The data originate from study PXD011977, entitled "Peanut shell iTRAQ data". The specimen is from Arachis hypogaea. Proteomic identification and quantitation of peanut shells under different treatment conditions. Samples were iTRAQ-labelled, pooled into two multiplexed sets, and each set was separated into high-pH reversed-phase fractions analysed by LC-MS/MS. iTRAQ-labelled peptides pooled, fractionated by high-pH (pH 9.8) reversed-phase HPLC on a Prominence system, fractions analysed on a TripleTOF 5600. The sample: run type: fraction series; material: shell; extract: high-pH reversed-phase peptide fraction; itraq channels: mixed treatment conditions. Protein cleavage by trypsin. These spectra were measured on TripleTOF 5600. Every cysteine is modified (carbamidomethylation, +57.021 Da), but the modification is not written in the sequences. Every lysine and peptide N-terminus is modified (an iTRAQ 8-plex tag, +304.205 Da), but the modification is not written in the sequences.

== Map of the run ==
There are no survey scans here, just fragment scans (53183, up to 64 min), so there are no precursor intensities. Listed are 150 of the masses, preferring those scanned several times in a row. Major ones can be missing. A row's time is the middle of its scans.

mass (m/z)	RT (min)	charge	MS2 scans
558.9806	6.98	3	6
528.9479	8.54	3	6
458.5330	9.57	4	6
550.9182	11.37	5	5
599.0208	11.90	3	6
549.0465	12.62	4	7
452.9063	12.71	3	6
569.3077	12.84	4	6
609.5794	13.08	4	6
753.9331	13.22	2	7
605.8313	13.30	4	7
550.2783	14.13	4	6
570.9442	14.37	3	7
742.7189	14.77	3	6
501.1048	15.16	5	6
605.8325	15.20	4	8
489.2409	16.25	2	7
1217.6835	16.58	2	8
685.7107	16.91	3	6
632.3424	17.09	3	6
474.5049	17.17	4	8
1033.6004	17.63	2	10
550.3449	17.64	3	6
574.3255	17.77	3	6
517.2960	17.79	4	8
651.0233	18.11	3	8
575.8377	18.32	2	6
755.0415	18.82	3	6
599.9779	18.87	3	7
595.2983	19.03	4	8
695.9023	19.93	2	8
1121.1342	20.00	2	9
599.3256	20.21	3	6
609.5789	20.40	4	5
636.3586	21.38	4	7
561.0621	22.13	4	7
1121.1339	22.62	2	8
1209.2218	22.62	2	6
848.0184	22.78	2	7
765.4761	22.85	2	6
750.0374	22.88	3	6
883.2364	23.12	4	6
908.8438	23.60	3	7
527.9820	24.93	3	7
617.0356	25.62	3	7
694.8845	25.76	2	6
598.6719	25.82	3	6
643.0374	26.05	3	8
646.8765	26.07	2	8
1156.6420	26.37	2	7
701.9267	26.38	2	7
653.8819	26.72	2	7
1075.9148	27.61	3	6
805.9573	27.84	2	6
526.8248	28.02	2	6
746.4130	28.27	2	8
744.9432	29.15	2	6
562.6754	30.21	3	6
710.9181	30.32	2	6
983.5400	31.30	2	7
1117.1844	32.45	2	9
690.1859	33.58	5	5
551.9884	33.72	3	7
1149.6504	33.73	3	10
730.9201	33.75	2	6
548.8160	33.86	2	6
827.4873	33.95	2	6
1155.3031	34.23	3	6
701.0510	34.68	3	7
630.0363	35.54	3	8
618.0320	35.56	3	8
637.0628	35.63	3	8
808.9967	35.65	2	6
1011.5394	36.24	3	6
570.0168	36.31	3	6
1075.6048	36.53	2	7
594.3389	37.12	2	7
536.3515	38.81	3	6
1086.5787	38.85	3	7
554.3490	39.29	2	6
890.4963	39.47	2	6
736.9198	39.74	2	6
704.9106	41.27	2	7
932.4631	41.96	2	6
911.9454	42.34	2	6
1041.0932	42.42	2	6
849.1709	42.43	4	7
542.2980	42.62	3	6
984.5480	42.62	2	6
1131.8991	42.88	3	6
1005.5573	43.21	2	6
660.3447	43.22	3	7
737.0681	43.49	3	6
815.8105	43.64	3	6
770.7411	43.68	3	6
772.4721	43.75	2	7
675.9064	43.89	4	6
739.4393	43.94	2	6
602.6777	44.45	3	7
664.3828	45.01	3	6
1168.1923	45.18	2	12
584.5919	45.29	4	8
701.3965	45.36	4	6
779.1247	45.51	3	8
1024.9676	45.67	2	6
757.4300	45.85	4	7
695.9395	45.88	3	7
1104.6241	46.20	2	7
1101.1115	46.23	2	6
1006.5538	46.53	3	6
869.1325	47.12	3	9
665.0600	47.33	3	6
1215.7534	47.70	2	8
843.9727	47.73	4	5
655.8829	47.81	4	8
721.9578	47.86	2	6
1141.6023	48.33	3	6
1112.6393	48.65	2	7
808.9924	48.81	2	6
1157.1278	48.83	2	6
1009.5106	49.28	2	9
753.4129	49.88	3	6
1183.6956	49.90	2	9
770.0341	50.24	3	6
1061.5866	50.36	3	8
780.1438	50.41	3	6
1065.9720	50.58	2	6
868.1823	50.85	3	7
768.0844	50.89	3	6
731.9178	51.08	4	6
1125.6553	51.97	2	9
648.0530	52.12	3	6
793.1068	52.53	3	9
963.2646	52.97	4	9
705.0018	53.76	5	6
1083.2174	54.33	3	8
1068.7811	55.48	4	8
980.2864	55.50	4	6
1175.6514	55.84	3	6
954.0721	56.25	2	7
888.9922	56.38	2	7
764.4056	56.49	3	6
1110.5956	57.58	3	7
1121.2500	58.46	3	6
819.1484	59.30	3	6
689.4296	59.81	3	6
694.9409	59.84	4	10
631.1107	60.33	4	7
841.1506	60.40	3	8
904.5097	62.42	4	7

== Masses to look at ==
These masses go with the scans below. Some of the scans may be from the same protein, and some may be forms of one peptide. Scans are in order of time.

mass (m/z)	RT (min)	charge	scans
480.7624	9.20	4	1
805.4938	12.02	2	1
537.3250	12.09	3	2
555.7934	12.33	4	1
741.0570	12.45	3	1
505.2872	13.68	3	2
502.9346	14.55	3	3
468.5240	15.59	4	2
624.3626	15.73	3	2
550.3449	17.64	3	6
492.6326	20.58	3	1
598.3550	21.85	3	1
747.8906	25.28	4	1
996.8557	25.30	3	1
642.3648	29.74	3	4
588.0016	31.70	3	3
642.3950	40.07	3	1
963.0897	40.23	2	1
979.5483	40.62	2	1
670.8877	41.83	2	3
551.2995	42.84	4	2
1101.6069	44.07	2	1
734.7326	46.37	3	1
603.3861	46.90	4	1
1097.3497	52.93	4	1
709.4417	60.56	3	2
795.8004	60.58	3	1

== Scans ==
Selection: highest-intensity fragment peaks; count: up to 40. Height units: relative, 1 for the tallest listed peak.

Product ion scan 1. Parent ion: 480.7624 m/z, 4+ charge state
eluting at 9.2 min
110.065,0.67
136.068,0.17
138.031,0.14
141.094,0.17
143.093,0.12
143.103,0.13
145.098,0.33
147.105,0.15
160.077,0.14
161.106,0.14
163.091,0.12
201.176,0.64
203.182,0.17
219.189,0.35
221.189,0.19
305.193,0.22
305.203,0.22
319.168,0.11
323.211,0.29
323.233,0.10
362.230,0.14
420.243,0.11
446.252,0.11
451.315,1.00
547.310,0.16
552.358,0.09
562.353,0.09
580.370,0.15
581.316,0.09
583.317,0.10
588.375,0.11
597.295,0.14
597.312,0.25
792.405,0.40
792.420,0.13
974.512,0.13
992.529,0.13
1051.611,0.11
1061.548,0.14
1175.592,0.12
Ranking:
- SREDVTSNFEK	0.99
Protein: SEC7 domain-containing protein (Ahy_B04g068880, A0A444ZAW5)
Assigned peaks: y1 = 451.315, y2 = 580.370, b4 = 792.420, b5++ = 446.252, b6 = 992.529, b8++ = 597.312, y2-H2O = 562.353, b6-H2O = 974.512, b7-H2O = 1061.548, b8-H2O = 1175.592

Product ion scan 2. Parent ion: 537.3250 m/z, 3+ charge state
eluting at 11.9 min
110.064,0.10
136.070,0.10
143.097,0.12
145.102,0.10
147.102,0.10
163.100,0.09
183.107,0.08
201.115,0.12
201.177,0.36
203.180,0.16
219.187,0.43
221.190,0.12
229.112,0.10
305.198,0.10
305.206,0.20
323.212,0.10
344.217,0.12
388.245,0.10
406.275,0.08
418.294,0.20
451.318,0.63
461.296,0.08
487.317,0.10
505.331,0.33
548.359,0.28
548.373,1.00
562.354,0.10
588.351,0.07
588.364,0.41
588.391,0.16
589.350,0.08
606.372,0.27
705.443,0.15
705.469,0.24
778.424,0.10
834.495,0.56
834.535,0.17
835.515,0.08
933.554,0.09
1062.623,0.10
Ranking:
- TVTVEVEPK	0.99
Protein: PPM-type phosphatase domain-containing protein (Ahy_B05g075247, A0A444Z0V3)
Assigned peaks: y1 = 451.318, y2 = 548.373, b2 = 505.331, b3 = 606.372, b4 = 705.443, b5 = 834.495, b6 = 933.554, b2-H2O = 487.317, b3-H2O = 588.364

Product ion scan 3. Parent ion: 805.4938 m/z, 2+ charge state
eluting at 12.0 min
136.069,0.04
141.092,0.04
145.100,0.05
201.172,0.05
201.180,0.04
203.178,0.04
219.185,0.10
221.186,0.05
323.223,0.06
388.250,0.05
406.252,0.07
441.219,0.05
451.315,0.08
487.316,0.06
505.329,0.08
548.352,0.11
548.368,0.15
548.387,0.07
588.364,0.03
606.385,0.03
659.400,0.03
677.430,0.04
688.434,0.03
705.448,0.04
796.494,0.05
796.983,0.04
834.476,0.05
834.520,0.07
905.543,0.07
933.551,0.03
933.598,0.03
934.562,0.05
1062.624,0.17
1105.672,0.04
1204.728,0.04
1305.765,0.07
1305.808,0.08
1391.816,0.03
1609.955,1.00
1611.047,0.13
The same neutral mass as scan 2, in a different charge state and at about the same time. Shared peaks include scan 2's b2, b3, b4, b6, y1 and y2.
Ranking:
- TVTVEVEPK	0.99
Protein: PPM-type phosphatase domain-containing protein (Ahy_B05g075247, A0A444Z0V3)
Assigned peaks: y1 = 451.315, y2 = 548.368, y8 = 1204.728, b2 = 505.329, b3 = 606.385, b4 = 705.448, b5 = 834.476, b6 = 933.551, y3-H2O = 659.400, b2-H2O = 487.316, b3-H2O = 588.364, precursor-H2O++ = 796.494, precursor-NH3++ = 796.983, precursor = 1609.955

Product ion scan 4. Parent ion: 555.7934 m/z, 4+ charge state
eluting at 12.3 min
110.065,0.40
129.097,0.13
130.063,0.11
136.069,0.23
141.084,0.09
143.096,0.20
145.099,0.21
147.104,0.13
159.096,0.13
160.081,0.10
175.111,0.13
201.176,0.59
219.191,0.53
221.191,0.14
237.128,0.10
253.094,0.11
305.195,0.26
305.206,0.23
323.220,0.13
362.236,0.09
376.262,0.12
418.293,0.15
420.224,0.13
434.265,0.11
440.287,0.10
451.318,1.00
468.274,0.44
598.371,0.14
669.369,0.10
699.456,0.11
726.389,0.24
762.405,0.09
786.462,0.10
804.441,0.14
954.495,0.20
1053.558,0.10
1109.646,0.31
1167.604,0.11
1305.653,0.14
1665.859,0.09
Ranking:
- YSGGGVEVHDESTFK	0.99
Protein: MINDY deubiquitinase domain-containing protein (Ahy_B05g079158, A0A444Z918)
Assigned peaks: y1 = 451.318, y4 = 786.462, y7 = 1167.604, y13 = 1665.859, b1 = 468.274, b4 = 669.369, b5 = 726.389, b7 = 954.495, b8 = 1053.558, b10 = 1305.653, a1 = 440.287

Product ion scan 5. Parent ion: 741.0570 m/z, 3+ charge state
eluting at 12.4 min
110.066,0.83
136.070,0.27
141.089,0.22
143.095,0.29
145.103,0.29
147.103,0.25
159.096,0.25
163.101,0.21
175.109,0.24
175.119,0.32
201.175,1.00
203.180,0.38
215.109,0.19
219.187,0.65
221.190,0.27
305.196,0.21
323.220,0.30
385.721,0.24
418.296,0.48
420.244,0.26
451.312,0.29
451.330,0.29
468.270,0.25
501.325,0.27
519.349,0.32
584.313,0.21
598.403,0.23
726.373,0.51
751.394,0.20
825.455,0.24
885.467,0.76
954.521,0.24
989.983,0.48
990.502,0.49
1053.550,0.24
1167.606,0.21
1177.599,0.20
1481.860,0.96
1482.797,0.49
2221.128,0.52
Ranking:
- YSGGGVEVHDESTFK selected as M+1	0.60
Protein: MINDY deubiquitinase domain-containing protein (Ahy_B05g079158, A0A444Z918), if the peptide is right
Assigned peaks: y1 = 451.312, y7 = 1167.606, b1 = 468.270, b5 = 726.373, b6 = 825.455, b8 = 1053.550

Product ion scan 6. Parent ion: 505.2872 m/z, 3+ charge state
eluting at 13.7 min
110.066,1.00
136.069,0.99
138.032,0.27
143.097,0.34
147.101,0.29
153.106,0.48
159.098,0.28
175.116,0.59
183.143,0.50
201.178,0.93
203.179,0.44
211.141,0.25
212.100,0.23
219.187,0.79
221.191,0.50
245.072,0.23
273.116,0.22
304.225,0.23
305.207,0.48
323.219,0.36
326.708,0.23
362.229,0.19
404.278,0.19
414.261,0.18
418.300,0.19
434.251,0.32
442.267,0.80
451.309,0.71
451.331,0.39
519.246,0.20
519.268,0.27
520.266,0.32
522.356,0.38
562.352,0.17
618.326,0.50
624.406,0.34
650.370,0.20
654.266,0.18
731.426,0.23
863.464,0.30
Ranking:
- HPLMIVGTADR	0.99
Protein: Protein RAE1 (Ahy_B09g094649, A0A444XBW7)
Assigned peaks: y1 = 175.116, y5 = 519.246, y6 = 618.326, b1 = 442.267, b3++ = 326.708, y2-NH3 = 273.116, a3 = 624.406, intact tag = 305.207

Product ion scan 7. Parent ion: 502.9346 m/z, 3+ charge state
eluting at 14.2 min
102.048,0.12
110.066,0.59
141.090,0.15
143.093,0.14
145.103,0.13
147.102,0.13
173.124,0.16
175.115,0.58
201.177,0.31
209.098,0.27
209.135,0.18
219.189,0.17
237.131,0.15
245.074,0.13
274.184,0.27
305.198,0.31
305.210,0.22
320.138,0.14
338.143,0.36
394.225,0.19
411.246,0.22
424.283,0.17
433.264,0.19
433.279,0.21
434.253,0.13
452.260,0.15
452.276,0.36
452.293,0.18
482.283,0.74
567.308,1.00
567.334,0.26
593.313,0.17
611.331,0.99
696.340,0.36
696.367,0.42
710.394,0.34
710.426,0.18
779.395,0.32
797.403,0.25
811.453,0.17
Ranking:
- FDETVEAHVR	0.99
Protein: CL1 (Ahy_B07g086287, A0A444Y9I0)
Assigned peaks: y2 = 274.184, y3 = 411.246, y4 = 482.283, y5 = 611.331, y6 = 710.394, y7 = 811.453, b1 = 452.276, b2 = 567.308, b3 = 696.340, b4 = 797.403, y3-NH3 = 394.225, y5-H2O = 593.313, b4-H2O = 779.395, a1 = 424.283, int(EAH) = 338.143, intact tag = 305.210

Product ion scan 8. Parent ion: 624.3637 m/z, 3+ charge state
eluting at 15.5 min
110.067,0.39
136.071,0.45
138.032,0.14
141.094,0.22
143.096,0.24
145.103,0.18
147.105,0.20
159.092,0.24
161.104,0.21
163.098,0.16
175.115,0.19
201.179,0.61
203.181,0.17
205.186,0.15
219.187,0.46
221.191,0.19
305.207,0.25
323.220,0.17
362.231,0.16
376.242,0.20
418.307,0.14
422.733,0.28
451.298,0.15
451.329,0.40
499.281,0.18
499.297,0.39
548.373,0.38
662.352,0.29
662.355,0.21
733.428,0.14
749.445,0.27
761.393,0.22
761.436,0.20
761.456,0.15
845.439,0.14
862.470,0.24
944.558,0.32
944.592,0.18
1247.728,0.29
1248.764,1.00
Ranking:
- GHYVTFINSPK	0.99
Protein: Glycosyltransferase (Ahy_B10g101298, A0A444WZ78)
Assigned peaks: y2 = 548.373, y4 = 749.445, b1 = 362.231, b2 = 499.297, b3 = 662.355, b4 = 761.436, b5 = 862.470, b5-H2O++ = 422.733, a4 = 733.428

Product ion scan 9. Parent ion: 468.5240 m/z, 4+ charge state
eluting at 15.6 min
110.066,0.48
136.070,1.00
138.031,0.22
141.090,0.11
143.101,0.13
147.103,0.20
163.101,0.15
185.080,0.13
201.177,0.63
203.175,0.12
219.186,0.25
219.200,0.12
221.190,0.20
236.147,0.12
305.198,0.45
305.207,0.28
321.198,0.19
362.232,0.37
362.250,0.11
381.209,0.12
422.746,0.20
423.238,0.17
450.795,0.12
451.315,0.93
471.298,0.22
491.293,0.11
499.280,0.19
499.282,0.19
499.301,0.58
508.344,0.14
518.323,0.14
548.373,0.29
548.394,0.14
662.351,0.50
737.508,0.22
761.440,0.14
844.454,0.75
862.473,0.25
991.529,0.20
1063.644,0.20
Same neutral mass as scan 8, in a different charge state and at about the same time. Recurring here: scan 8's b1, b2, b3, b4, b5 and y2.
Ranking:
- GHYVTFINSPK	0.99
Protein: Glycosyltransferase (Ahy_B10g101298, A0A444WZ78)
Assigned peaks: y1 = 451.315, y2 = 548.373, b1 = 362.232, b2 = 499.301, b3 = 662.351, b4 = 761.440, b4++ = 381.209, b5 = 862.473, b5-H2O = 844.454, b6-H2O = 991.529, a2 = 471.298

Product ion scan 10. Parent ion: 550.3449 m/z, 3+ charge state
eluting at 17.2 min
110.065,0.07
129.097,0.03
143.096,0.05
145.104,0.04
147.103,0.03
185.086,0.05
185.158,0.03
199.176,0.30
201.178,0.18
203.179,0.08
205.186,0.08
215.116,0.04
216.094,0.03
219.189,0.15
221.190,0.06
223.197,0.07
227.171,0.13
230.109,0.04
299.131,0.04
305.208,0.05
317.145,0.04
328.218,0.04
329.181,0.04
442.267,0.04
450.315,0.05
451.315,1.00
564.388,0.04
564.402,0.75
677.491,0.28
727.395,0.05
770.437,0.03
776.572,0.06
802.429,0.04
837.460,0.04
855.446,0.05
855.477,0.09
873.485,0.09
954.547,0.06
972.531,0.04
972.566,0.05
Ranking: no reliable match

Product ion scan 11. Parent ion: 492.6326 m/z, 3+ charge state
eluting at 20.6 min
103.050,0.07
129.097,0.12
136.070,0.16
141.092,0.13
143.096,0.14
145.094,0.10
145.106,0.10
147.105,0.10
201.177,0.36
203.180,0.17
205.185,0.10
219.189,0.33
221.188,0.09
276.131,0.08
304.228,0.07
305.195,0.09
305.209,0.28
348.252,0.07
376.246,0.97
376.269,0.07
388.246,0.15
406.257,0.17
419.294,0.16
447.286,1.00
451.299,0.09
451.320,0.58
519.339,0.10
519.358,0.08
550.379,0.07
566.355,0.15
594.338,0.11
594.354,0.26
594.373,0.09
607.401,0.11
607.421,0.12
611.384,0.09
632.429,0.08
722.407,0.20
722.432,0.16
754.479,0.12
Ranking:
- AAFQFGVK	0.99
Protein: RED-like N-terminal domain-containing protein (Ahy_B03g066055, A0A445A2Y5)
Assigned peaks: y1 = 451.320, y2 = 550.379, y3 = 607.401, y4 = 754.479, b1 = 376.246, b2 = 447.286, b3 = 594.354, b4 = 722.407, a1 = 348.252, a2 = 419.294, a3 = 566.355, int(FQ) = 276.131, intact tag = 305.209

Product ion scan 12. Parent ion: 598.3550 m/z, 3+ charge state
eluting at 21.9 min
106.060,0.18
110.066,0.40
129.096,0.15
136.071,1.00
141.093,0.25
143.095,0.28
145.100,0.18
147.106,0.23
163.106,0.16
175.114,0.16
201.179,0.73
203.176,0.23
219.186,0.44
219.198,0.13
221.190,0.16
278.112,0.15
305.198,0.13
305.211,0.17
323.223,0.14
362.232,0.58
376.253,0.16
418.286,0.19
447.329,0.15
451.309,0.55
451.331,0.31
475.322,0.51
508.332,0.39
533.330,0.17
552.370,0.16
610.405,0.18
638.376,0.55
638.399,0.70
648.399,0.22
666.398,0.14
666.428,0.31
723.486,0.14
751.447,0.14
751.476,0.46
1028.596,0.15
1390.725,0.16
Ranking:
- GLYLYGGVGTGK	0.99
Protein: non-specific serine/threonine protein kinase (Ahy_A01g001415, A0A445ENG4)
Assigned peaks: y1 = 451.309, y2 = 508.332, y3++ = 305.198, y4 = 666.398, b1 = 362.232, b2 = 475.322, b3 = 638.376, b4 = 751.476, y4-H2O = 648.399, a2 = 447.329, int(YGG) = 278.112, intact tag = 305.211

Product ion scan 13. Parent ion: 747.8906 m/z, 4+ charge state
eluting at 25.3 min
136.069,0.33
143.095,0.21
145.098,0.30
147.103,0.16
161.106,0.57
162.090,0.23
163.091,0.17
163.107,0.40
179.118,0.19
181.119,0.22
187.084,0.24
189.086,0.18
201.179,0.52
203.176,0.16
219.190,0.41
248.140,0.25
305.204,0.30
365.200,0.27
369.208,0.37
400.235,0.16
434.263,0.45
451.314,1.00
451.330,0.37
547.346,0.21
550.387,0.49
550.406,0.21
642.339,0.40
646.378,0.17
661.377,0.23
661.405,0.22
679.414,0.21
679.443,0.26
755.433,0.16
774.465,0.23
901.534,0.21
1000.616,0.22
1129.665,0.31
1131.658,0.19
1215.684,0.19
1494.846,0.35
Ranking:
- ELNLNNNQQEGSSVEDSFEVK	0.90
Protein: SEC7 domain-containing protein (Ahy_B04g068880, A0A444ZAW5)
Assigned peaks: y1 = 451.314, y2 = 550.387, b1 = 434.263, b2 = 547.346, b3 = 661.377, b4 = 774.465

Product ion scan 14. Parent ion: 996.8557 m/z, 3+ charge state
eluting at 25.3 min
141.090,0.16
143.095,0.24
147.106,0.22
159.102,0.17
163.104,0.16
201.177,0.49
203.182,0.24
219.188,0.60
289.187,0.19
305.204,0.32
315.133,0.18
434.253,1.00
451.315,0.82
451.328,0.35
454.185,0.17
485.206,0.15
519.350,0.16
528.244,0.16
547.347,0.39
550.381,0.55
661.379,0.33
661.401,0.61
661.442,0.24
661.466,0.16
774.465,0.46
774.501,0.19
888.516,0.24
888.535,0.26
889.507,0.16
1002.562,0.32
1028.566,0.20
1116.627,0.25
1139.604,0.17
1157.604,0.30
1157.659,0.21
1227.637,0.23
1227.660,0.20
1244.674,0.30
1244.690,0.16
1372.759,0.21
The same neutral mass as scan 13, in a different charge state and at about the same time. Recurring here: scan 13's b1, b2, b3, b4, y1 and y2.
Ranking:
- ELNLNNNQQEGSSVEDSFEVK	0.99
Protein: SEC7 domain-containing protein (Ahy_B04g068880, A0A444ZAW5)
Assigned peaks: y1 = 451.315, y2 = 550.381, y6 = 1028.566, y7 = 1157.604, b1 = 434.253, b2 = 547.347, b3 = 661.379, b4 = 774.465, b5 = 888.516, b6 = 1002.562, b8 = 1244.674, y7-H2O = 1139.604, b8-NH3 = 1227.637, a2 = 519.350, int(QEG) = 315.133

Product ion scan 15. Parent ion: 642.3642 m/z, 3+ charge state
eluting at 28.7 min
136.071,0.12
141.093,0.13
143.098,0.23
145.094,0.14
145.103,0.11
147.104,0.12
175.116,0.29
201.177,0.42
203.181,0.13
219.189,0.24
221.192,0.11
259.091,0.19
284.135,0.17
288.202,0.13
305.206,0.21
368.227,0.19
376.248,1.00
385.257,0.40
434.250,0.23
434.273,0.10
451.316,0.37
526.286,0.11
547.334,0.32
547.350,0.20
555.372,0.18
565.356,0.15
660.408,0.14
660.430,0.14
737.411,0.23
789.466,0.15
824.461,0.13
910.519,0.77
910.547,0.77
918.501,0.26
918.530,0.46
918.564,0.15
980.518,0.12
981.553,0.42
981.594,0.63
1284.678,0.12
Ranking:
- ELIEEIASGNNK	0.99
Protein: CL1 (Ahy_B07g086287, A0A444Y9I0)
Assigned peaks: y1 = 451.316, y2 = 565.356, b1 = 434.250, b2 = 547.334, b3 = 660.430, b4 = 789.466, b5 = 918.501, y2-H2O = 547.350, y11-H2O++ = 737.411

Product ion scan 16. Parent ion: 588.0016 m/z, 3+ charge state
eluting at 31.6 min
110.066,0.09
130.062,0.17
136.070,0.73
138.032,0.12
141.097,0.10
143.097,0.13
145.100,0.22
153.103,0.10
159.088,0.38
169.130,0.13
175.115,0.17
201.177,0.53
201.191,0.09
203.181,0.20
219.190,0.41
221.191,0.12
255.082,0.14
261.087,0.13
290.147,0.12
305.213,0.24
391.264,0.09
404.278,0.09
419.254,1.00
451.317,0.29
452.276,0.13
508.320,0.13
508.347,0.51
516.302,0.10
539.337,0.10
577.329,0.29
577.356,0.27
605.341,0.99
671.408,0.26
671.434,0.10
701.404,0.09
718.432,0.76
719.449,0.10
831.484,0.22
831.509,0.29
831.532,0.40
Ranking:
- NWLLMEYGK	0.99
Protein: Transcription elongation factor spt6 (Ahy_B06g083641, A0A444YQ51)
Assigned peaks: y1 = 451.317, y2 = 508.347, y3 = 671.408, b1 = 419.254, b2 = 605.341, b3 = 718.432, b4 = 831.509, b3-NH3 = 701.404, a1 = 391.264, a2 = 577.329, intact tag = 305.213

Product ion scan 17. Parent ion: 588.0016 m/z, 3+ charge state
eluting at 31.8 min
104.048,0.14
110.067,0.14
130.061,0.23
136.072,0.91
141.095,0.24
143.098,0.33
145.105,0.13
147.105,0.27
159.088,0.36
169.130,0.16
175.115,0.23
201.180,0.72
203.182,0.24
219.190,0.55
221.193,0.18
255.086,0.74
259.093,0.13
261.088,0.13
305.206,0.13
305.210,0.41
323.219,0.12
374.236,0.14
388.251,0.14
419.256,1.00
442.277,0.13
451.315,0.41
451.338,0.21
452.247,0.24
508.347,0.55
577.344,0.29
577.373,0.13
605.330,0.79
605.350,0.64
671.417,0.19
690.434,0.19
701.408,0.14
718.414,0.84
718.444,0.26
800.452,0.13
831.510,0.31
Same precursor as scan 16 and at about the same time. Shared peaks include scan 16's b1, b2, b3, b4, y1 and y2.
Ranking:
- NWLLMEYGK	0.99
Protein: Transcription elongation factor spt6 (Ahy_B06g083641, A0A444YQ51)
Assigned peaks: y1 = 451.315, y2 = 508.347, y4 = 800.452, b1 = 419.256, b2 = 605.330, b3 = 718.414, b4 = 831.510, a2 = 577.344, a3 = 690.434, intact tag = 305.210

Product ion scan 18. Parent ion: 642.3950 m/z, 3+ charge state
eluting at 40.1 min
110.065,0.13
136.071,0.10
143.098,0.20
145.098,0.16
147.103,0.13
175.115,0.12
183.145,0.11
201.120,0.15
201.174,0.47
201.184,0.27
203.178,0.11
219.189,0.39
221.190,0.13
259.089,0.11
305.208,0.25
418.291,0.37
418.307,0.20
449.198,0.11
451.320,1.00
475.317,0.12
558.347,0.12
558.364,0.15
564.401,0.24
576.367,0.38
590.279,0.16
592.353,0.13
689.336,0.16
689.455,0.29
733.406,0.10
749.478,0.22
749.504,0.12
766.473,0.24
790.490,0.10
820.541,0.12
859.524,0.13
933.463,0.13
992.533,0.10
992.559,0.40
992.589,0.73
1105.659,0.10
Ranking:
- LGTLTSDIAGQLK	0.99
Protein: CL1 (Ahy_B07g086287, A0A444Y9I0)
Assigned peaks: y1 = 451.320, y2 = 564.401, y4 = 749.478, b1 = 418.291, b2 = 475.317, b3 = 576.367, b4 = 689.455, b5 = 790.490, b7 = 992.559, b8 = 1105.659, b3-H2O = 558.347, b6-H2O = 859.524

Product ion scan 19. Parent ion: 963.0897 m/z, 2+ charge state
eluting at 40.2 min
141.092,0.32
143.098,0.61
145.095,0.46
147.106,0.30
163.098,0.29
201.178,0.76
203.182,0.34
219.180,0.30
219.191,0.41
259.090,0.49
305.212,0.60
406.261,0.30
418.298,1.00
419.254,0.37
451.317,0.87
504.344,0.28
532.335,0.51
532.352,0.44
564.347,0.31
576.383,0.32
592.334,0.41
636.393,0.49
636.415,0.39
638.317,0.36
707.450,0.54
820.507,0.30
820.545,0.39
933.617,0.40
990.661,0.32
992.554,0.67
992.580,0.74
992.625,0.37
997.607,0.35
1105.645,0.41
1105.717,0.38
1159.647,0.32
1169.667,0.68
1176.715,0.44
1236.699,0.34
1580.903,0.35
The same neutral mass as scan 18, at another charge and at about the same time. Recurring here: that scan's b1, b7, b8 and y1.
Ranking:
- LGTLTSDIAGQLK	0.90
Protein: CL1 (Ahy_B07g086287, A0A444Y9I0)
Assigned peaks: y1 = 451.317, y5 = 820.507, y6 = 933.617, y9 = 1236.699, b1 = 418.298, b7 = 992.554, b8 = 1105.645, intact tag = 305.212

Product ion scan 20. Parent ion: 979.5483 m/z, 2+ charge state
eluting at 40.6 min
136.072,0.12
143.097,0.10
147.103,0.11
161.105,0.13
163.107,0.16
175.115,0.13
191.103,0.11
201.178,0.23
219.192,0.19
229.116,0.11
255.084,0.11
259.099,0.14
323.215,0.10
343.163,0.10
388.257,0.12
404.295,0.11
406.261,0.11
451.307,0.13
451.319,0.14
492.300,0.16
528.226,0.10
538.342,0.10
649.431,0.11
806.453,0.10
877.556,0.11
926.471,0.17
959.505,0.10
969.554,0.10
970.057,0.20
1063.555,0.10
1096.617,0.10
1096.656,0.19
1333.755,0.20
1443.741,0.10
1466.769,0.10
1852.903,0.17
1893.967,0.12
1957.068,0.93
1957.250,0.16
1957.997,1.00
Ranking: no peptide assigned

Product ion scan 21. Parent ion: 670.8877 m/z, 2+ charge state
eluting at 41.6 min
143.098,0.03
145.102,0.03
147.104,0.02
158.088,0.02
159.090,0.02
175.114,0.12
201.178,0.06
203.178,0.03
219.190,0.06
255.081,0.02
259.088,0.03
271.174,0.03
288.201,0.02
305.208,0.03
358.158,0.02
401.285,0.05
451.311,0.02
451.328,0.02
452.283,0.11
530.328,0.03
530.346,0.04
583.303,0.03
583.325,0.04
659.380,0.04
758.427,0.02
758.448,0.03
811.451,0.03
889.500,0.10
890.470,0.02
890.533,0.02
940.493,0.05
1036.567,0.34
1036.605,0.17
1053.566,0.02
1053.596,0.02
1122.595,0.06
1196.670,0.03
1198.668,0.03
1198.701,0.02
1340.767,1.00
Ranking:
- FMVEELLR	0.90
Protein: Carboxypeptidase (Ahy_A04g019925, A0A445DGQ5)
Assigned peaks: y2 = 288.201, y3 = 401.285, y4 = 530.328, y5 = 659.380, y6 = 758.448, y7 = 889.500, b1 = 452.283, b2 = 583.325, b4 = 811.451, b5 = 940.493, b6 = 1053.566, y2-NH3 = 271.174, precursor = 1340.767

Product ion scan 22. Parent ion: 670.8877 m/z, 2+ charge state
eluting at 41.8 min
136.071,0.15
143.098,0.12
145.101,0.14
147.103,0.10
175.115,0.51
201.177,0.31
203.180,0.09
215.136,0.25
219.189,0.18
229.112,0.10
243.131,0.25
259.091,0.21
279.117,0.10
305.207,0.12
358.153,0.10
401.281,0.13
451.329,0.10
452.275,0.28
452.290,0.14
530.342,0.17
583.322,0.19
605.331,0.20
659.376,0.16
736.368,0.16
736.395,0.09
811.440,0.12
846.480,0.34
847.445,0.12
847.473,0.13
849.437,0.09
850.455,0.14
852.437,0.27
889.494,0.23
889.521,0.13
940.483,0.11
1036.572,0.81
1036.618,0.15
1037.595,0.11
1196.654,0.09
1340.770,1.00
The same precursor as scan 21 and at about the same time. Shared peaks include scan 21's b1, b2, b4, b5, y3, y5 and y7.
Ranking:
- FMVEELLR	0.90
Protein: Carboxypeptidase (Ahy_A04g019925, A0A445DGQ5)
Assigned peaks: y3 = 401.281, y4 = 530.342, y5 = 659.376, y7 = 889.494, b1 = 452.275, b2 = 583.322, b4 = 811.440, b5 = 940.483, precursor = 1340.770

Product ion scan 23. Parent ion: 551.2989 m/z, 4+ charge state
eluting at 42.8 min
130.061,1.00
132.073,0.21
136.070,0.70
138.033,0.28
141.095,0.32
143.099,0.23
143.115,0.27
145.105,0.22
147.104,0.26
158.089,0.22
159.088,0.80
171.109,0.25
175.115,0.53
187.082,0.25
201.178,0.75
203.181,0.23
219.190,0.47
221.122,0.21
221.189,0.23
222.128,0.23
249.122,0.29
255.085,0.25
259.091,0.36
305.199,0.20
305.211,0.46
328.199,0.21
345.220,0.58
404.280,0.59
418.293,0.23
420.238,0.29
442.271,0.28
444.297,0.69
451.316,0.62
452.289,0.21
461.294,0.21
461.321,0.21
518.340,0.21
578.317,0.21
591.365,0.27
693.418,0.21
Ranking:
- VGGWTQEYDGLTFVAVR	0.90
Protein: Carboxypeptidase (Ahy_A01g001402, A0A445EN51)
Assigned peaks: y3 = 345.220, y4 = 444.297, y5 = 591.365, b1 = 404.280, b2 = 461.294, y1-NH3 = 158.089, y3-NH3 = 328.199, intact tag = 305.211

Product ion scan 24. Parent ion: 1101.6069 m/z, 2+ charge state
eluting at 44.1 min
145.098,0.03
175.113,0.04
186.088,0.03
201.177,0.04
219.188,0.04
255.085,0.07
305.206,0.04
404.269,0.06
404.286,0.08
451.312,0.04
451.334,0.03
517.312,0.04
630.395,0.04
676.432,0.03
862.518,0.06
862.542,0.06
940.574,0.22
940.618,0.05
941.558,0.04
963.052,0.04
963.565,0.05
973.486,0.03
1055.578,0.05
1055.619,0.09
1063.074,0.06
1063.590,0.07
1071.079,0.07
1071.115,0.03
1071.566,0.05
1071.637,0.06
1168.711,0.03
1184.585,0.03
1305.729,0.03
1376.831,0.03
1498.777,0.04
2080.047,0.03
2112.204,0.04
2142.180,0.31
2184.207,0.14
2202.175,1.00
Ranking:
- VGGWTQEYDGLTFVAVR	0.60
Protein: Carboxypeptidase (Ahy_A01g001402, A0A445EN51), if the peptide is right
Assigned peaks: y8 = 862.518, y13 = 1498.777, b1 = 404.286

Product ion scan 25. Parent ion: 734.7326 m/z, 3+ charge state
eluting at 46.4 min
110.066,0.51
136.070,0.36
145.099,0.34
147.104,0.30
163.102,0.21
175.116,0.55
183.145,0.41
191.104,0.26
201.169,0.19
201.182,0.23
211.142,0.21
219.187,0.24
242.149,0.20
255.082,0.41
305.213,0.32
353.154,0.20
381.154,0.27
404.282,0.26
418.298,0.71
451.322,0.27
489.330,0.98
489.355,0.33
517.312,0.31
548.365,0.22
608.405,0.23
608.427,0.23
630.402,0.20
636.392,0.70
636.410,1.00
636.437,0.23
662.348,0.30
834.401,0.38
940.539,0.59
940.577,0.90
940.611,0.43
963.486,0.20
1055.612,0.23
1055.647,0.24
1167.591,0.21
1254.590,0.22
Ranking:
- VGGWTQEYDGLTFVAVR	0.60
- LHNWLENSRDWAISR selected as M+1	0.10
The evidence is split between these peptides.
Protein: Carboxypeptidase (Ahy_A01g001402, A0A445EN51), if the peptide is right
Assigned peaks (top candidate): y1 = 175.116, b1 = 404.282, y14-NH3++ = 834.401, intact tag = 305.213

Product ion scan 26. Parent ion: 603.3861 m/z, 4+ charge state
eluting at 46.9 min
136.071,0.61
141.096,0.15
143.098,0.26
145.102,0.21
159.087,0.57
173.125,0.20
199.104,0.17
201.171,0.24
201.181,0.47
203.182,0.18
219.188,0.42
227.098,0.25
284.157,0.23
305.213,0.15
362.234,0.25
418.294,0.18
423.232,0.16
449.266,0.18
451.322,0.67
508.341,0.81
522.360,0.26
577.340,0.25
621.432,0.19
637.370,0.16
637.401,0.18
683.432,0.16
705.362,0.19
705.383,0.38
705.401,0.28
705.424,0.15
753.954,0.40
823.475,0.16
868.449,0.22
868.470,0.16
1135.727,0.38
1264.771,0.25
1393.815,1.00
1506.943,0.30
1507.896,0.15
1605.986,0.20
Ranking:
- KLGIDEELVALLGK	0.98
Protein: 1-(5-phosphoribosyl)-5-[(5-phosphoribosylamino)methylideneamino] imidazole-4-carboxamide isomerase HISN3, chloroplastic (Ahy_A02g009809, A0A445EIG0)
Assigned peaks: y1 = 451.322, y2 = 508.341, y3 = 621.432, b5 = 1135.727, b6 = 1264.771, b7 = 1393.815, b8++ = 753.954, b9 = 1605.986, intact tag = 305.213

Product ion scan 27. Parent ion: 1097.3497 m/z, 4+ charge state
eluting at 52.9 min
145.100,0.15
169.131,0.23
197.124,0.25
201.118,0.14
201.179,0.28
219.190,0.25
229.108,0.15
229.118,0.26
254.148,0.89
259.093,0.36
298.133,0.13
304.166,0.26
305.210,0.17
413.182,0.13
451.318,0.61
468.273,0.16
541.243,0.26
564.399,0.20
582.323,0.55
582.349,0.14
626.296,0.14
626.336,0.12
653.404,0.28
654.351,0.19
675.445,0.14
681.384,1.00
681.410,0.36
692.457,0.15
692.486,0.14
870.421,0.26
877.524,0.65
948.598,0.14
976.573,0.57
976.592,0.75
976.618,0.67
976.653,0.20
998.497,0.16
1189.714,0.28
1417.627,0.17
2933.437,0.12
Ranking:
- YNVPVVPVGLLPPSMQITDQEEEENNPDWVQIK	0.90
Protein: Glycosyltransferase (Ahy_B10g101298, A0A444WZ78)
Assigned peaks: y1 = 451.318, y2 = 564.399, y3 = 692.457, b1 = 468.273, b3 = 681.384, b6 = 976.573, int(PVG) = 254.148, int(PPSM) = 413.182, int(PPSMQ) = 541.243, intact tag = 305.210

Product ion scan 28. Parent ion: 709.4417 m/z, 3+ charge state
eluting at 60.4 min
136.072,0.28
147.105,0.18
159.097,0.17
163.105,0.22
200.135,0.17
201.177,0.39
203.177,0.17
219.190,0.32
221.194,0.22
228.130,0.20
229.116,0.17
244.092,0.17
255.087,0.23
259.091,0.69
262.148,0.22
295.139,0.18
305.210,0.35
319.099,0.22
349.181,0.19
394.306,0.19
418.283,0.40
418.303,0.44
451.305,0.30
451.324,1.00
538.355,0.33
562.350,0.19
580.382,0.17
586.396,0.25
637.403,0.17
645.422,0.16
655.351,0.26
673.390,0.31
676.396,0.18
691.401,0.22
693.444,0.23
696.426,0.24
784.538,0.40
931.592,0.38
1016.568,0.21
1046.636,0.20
Ranking:
- IPAVVFFQNLLEK	0.99
Protein: Large ribosomal subunit protein bL25 beta domain-containing protein (Ahy_A01g004908, A0A445EXI7)
Assigned peaks: y1 = 451.324, y3 = 693.444, b1 = 418.303, b3 = 586.396, b5 = 784.538, b6 = 931.592, y2-H2O = 562.350

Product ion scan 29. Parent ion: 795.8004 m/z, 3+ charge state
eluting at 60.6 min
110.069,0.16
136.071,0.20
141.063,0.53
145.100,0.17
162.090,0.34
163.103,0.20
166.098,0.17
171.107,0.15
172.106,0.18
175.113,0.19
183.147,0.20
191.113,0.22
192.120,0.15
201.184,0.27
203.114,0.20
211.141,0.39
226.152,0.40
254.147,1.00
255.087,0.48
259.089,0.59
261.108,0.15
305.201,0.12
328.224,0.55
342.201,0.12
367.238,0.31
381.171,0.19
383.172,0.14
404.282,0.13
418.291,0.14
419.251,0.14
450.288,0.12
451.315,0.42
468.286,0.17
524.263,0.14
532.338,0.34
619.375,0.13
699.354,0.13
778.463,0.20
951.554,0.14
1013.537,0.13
Ranking: no reliable match

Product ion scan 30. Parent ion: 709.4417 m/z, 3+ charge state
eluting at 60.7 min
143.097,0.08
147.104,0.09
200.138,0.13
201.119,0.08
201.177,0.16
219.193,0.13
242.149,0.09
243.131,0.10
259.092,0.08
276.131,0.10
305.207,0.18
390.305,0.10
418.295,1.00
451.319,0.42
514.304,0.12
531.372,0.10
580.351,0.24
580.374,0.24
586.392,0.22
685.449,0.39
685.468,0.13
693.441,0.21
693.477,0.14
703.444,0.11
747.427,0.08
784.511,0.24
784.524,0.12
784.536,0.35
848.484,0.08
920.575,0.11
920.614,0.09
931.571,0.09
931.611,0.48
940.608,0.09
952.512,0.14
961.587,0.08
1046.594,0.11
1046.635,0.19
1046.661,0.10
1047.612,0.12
The same precursor as scan 28 and at about the same time. Shared peaks include that scan's b1, b3, b5, y1 and y3.
Ranking:
- IPAVVFFQNLLEK	0.99
Protein: Large ribosomal subunit protein bL25 beta domain-containing protein (Ahy_A01g004908, A0A445EXI7)
Assigned peaks: y1 = 451.319, y2 = 580.351, y3 = 693.441, y5 = 920.575, y10+++ = 514.304, b1 = 418.295, b3 = 586.392, b4 = 685.449, b5 = 784.524, a1 = 390.305

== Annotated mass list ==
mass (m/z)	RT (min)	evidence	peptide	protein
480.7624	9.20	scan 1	SREDVTSNFEK	SEC7 domain-containing protein (A0A444ZAW5)
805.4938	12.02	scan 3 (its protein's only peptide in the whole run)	TVTVEVEPK	PPM-type phosphatase domain-containing protein (A0A444Z0V3) (rests on one peptide)
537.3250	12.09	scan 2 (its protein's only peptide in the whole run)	TVTVEVEPK	PPM-type phosphatase domain-containing protein (A0A444Z0V3) (rests on one peptide)
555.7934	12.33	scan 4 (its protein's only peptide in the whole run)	YSGGGVEVHDESTFK	MINDY deubiquitinase domain-containing protein (A0A444Z918) (rests on one peptide)
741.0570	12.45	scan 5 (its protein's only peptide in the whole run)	YSGGGVEVHDESTFK selected as M+1 (uncertain)	MINDY deubiquitinase domain-containing protein (A0A444Z918), if the peptide is right (rests on one peptide)
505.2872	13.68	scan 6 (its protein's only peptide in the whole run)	HPLMIVGTADR	Protein RAE1 (A0A444XBW7) (rests on one peptide)
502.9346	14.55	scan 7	FDETVEAHVR	CL1 (A0A444Y9I0)
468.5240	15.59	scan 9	GHYVTFINSPK	Glycosyltransferase (A0A444WZ78)
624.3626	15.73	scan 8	GHYVTFINSPK	Glycosyltransferase (A0A444WZ78)
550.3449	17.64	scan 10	unlabelled	-
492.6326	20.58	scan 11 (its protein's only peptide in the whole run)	AAFQFGVK	RED-like N-terminal domain-containing protein (A0A445A2Y5) (rests on one peptide)
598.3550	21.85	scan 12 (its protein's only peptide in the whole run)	GLYLYGGVGTGK	non-specific serine/threonine protein kinase (A0A445ENG4) (rests on one peptide)
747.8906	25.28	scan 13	ELNLNNNQQEGSSVEDSFEVK	SEC7 domain-containing protein (A0A444ZAW5)
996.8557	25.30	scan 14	ELNLNNNQQEGSSVEDSFEVK	SEC7 domain-containing protein (A0A444ZAW5)
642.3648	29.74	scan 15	ELIEEIASGNNK	CL1 (A0A444Y9I0)
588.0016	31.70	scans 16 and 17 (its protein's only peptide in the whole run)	NWLLMEYGK	Transcription elongation factor spt6 (A0A444YQ51) (rests on one peptide)
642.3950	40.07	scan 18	LGTLTSDIAGQLK	CL1 (A0A444Y9I0)
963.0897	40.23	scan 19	LGTLTSDIAGQLK	CL1 (A0A444Y9I0)
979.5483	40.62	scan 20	unlabelled	-
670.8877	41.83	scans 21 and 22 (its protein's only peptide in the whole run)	FMVEELLR	Carboxypeptidase (A0A445DGQ5) (rests on one peptide)
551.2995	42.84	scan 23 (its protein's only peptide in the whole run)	VGGWTQEYDGLTFVAVR	Carboxypeptidase (A0A445EN51) (rests on one peptide)
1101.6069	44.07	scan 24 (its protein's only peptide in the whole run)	VGGWTQEYDGLTFVAVR (uncertain)	Carboxypeptidase (A0A445EN51), if the peptide is right (rests on one peptide)
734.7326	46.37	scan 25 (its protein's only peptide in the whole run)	VGGWTQEYDGLTFVAVR (uncertain)	Carboxypeptidase (A0A445EN51), if the peptide is right (rests on one peptide)
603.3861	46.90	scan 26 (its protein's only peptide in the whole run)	KLGIDEELVALLGK	1-(5-phosphoribosyl)-5-[(5-phosphoribosylamino)methylideneamino] imidazole-4-carboxamide isomerase HISN3, chloroplastic (A0A445EIG0) (rests on one peptide)
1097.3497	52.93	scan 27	YNVPVVPVGLLPPSMQITDQEEEENNPDWVQIK	Glycosyltransferase (A0A444WZ78)
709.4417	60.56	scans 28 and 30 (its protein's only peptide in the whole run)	IPAVVFFQNLLEK	Large ribosomal subunit protein bL25 beta domain-containing protein (A0A445EXI7) (rests on one peptide)
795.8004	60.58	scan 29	unlabelled	-

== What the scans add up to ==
- Scans 1, 13 and 14: 2 peptides of SEC7 domain-containing protein (Ahy_B04g068880, A0A444ZAW5). These scans cover residues 541-572 of its 1757 residues.
- Scans 7, 15, 18 and 19: 3 peptides of CL1 (Ahy_B07g086287, A0A444Y9I0). These scans cover residues 223-232, 284-295 and 329-341 of its 434 residues.
- Scans 8, 9 and 27: 2 peptides of Glycosyltransferase (Ahy_B10g101298, A0A444WZ78). These scans cover residues 46-56 and 246-278 of its 476 residues.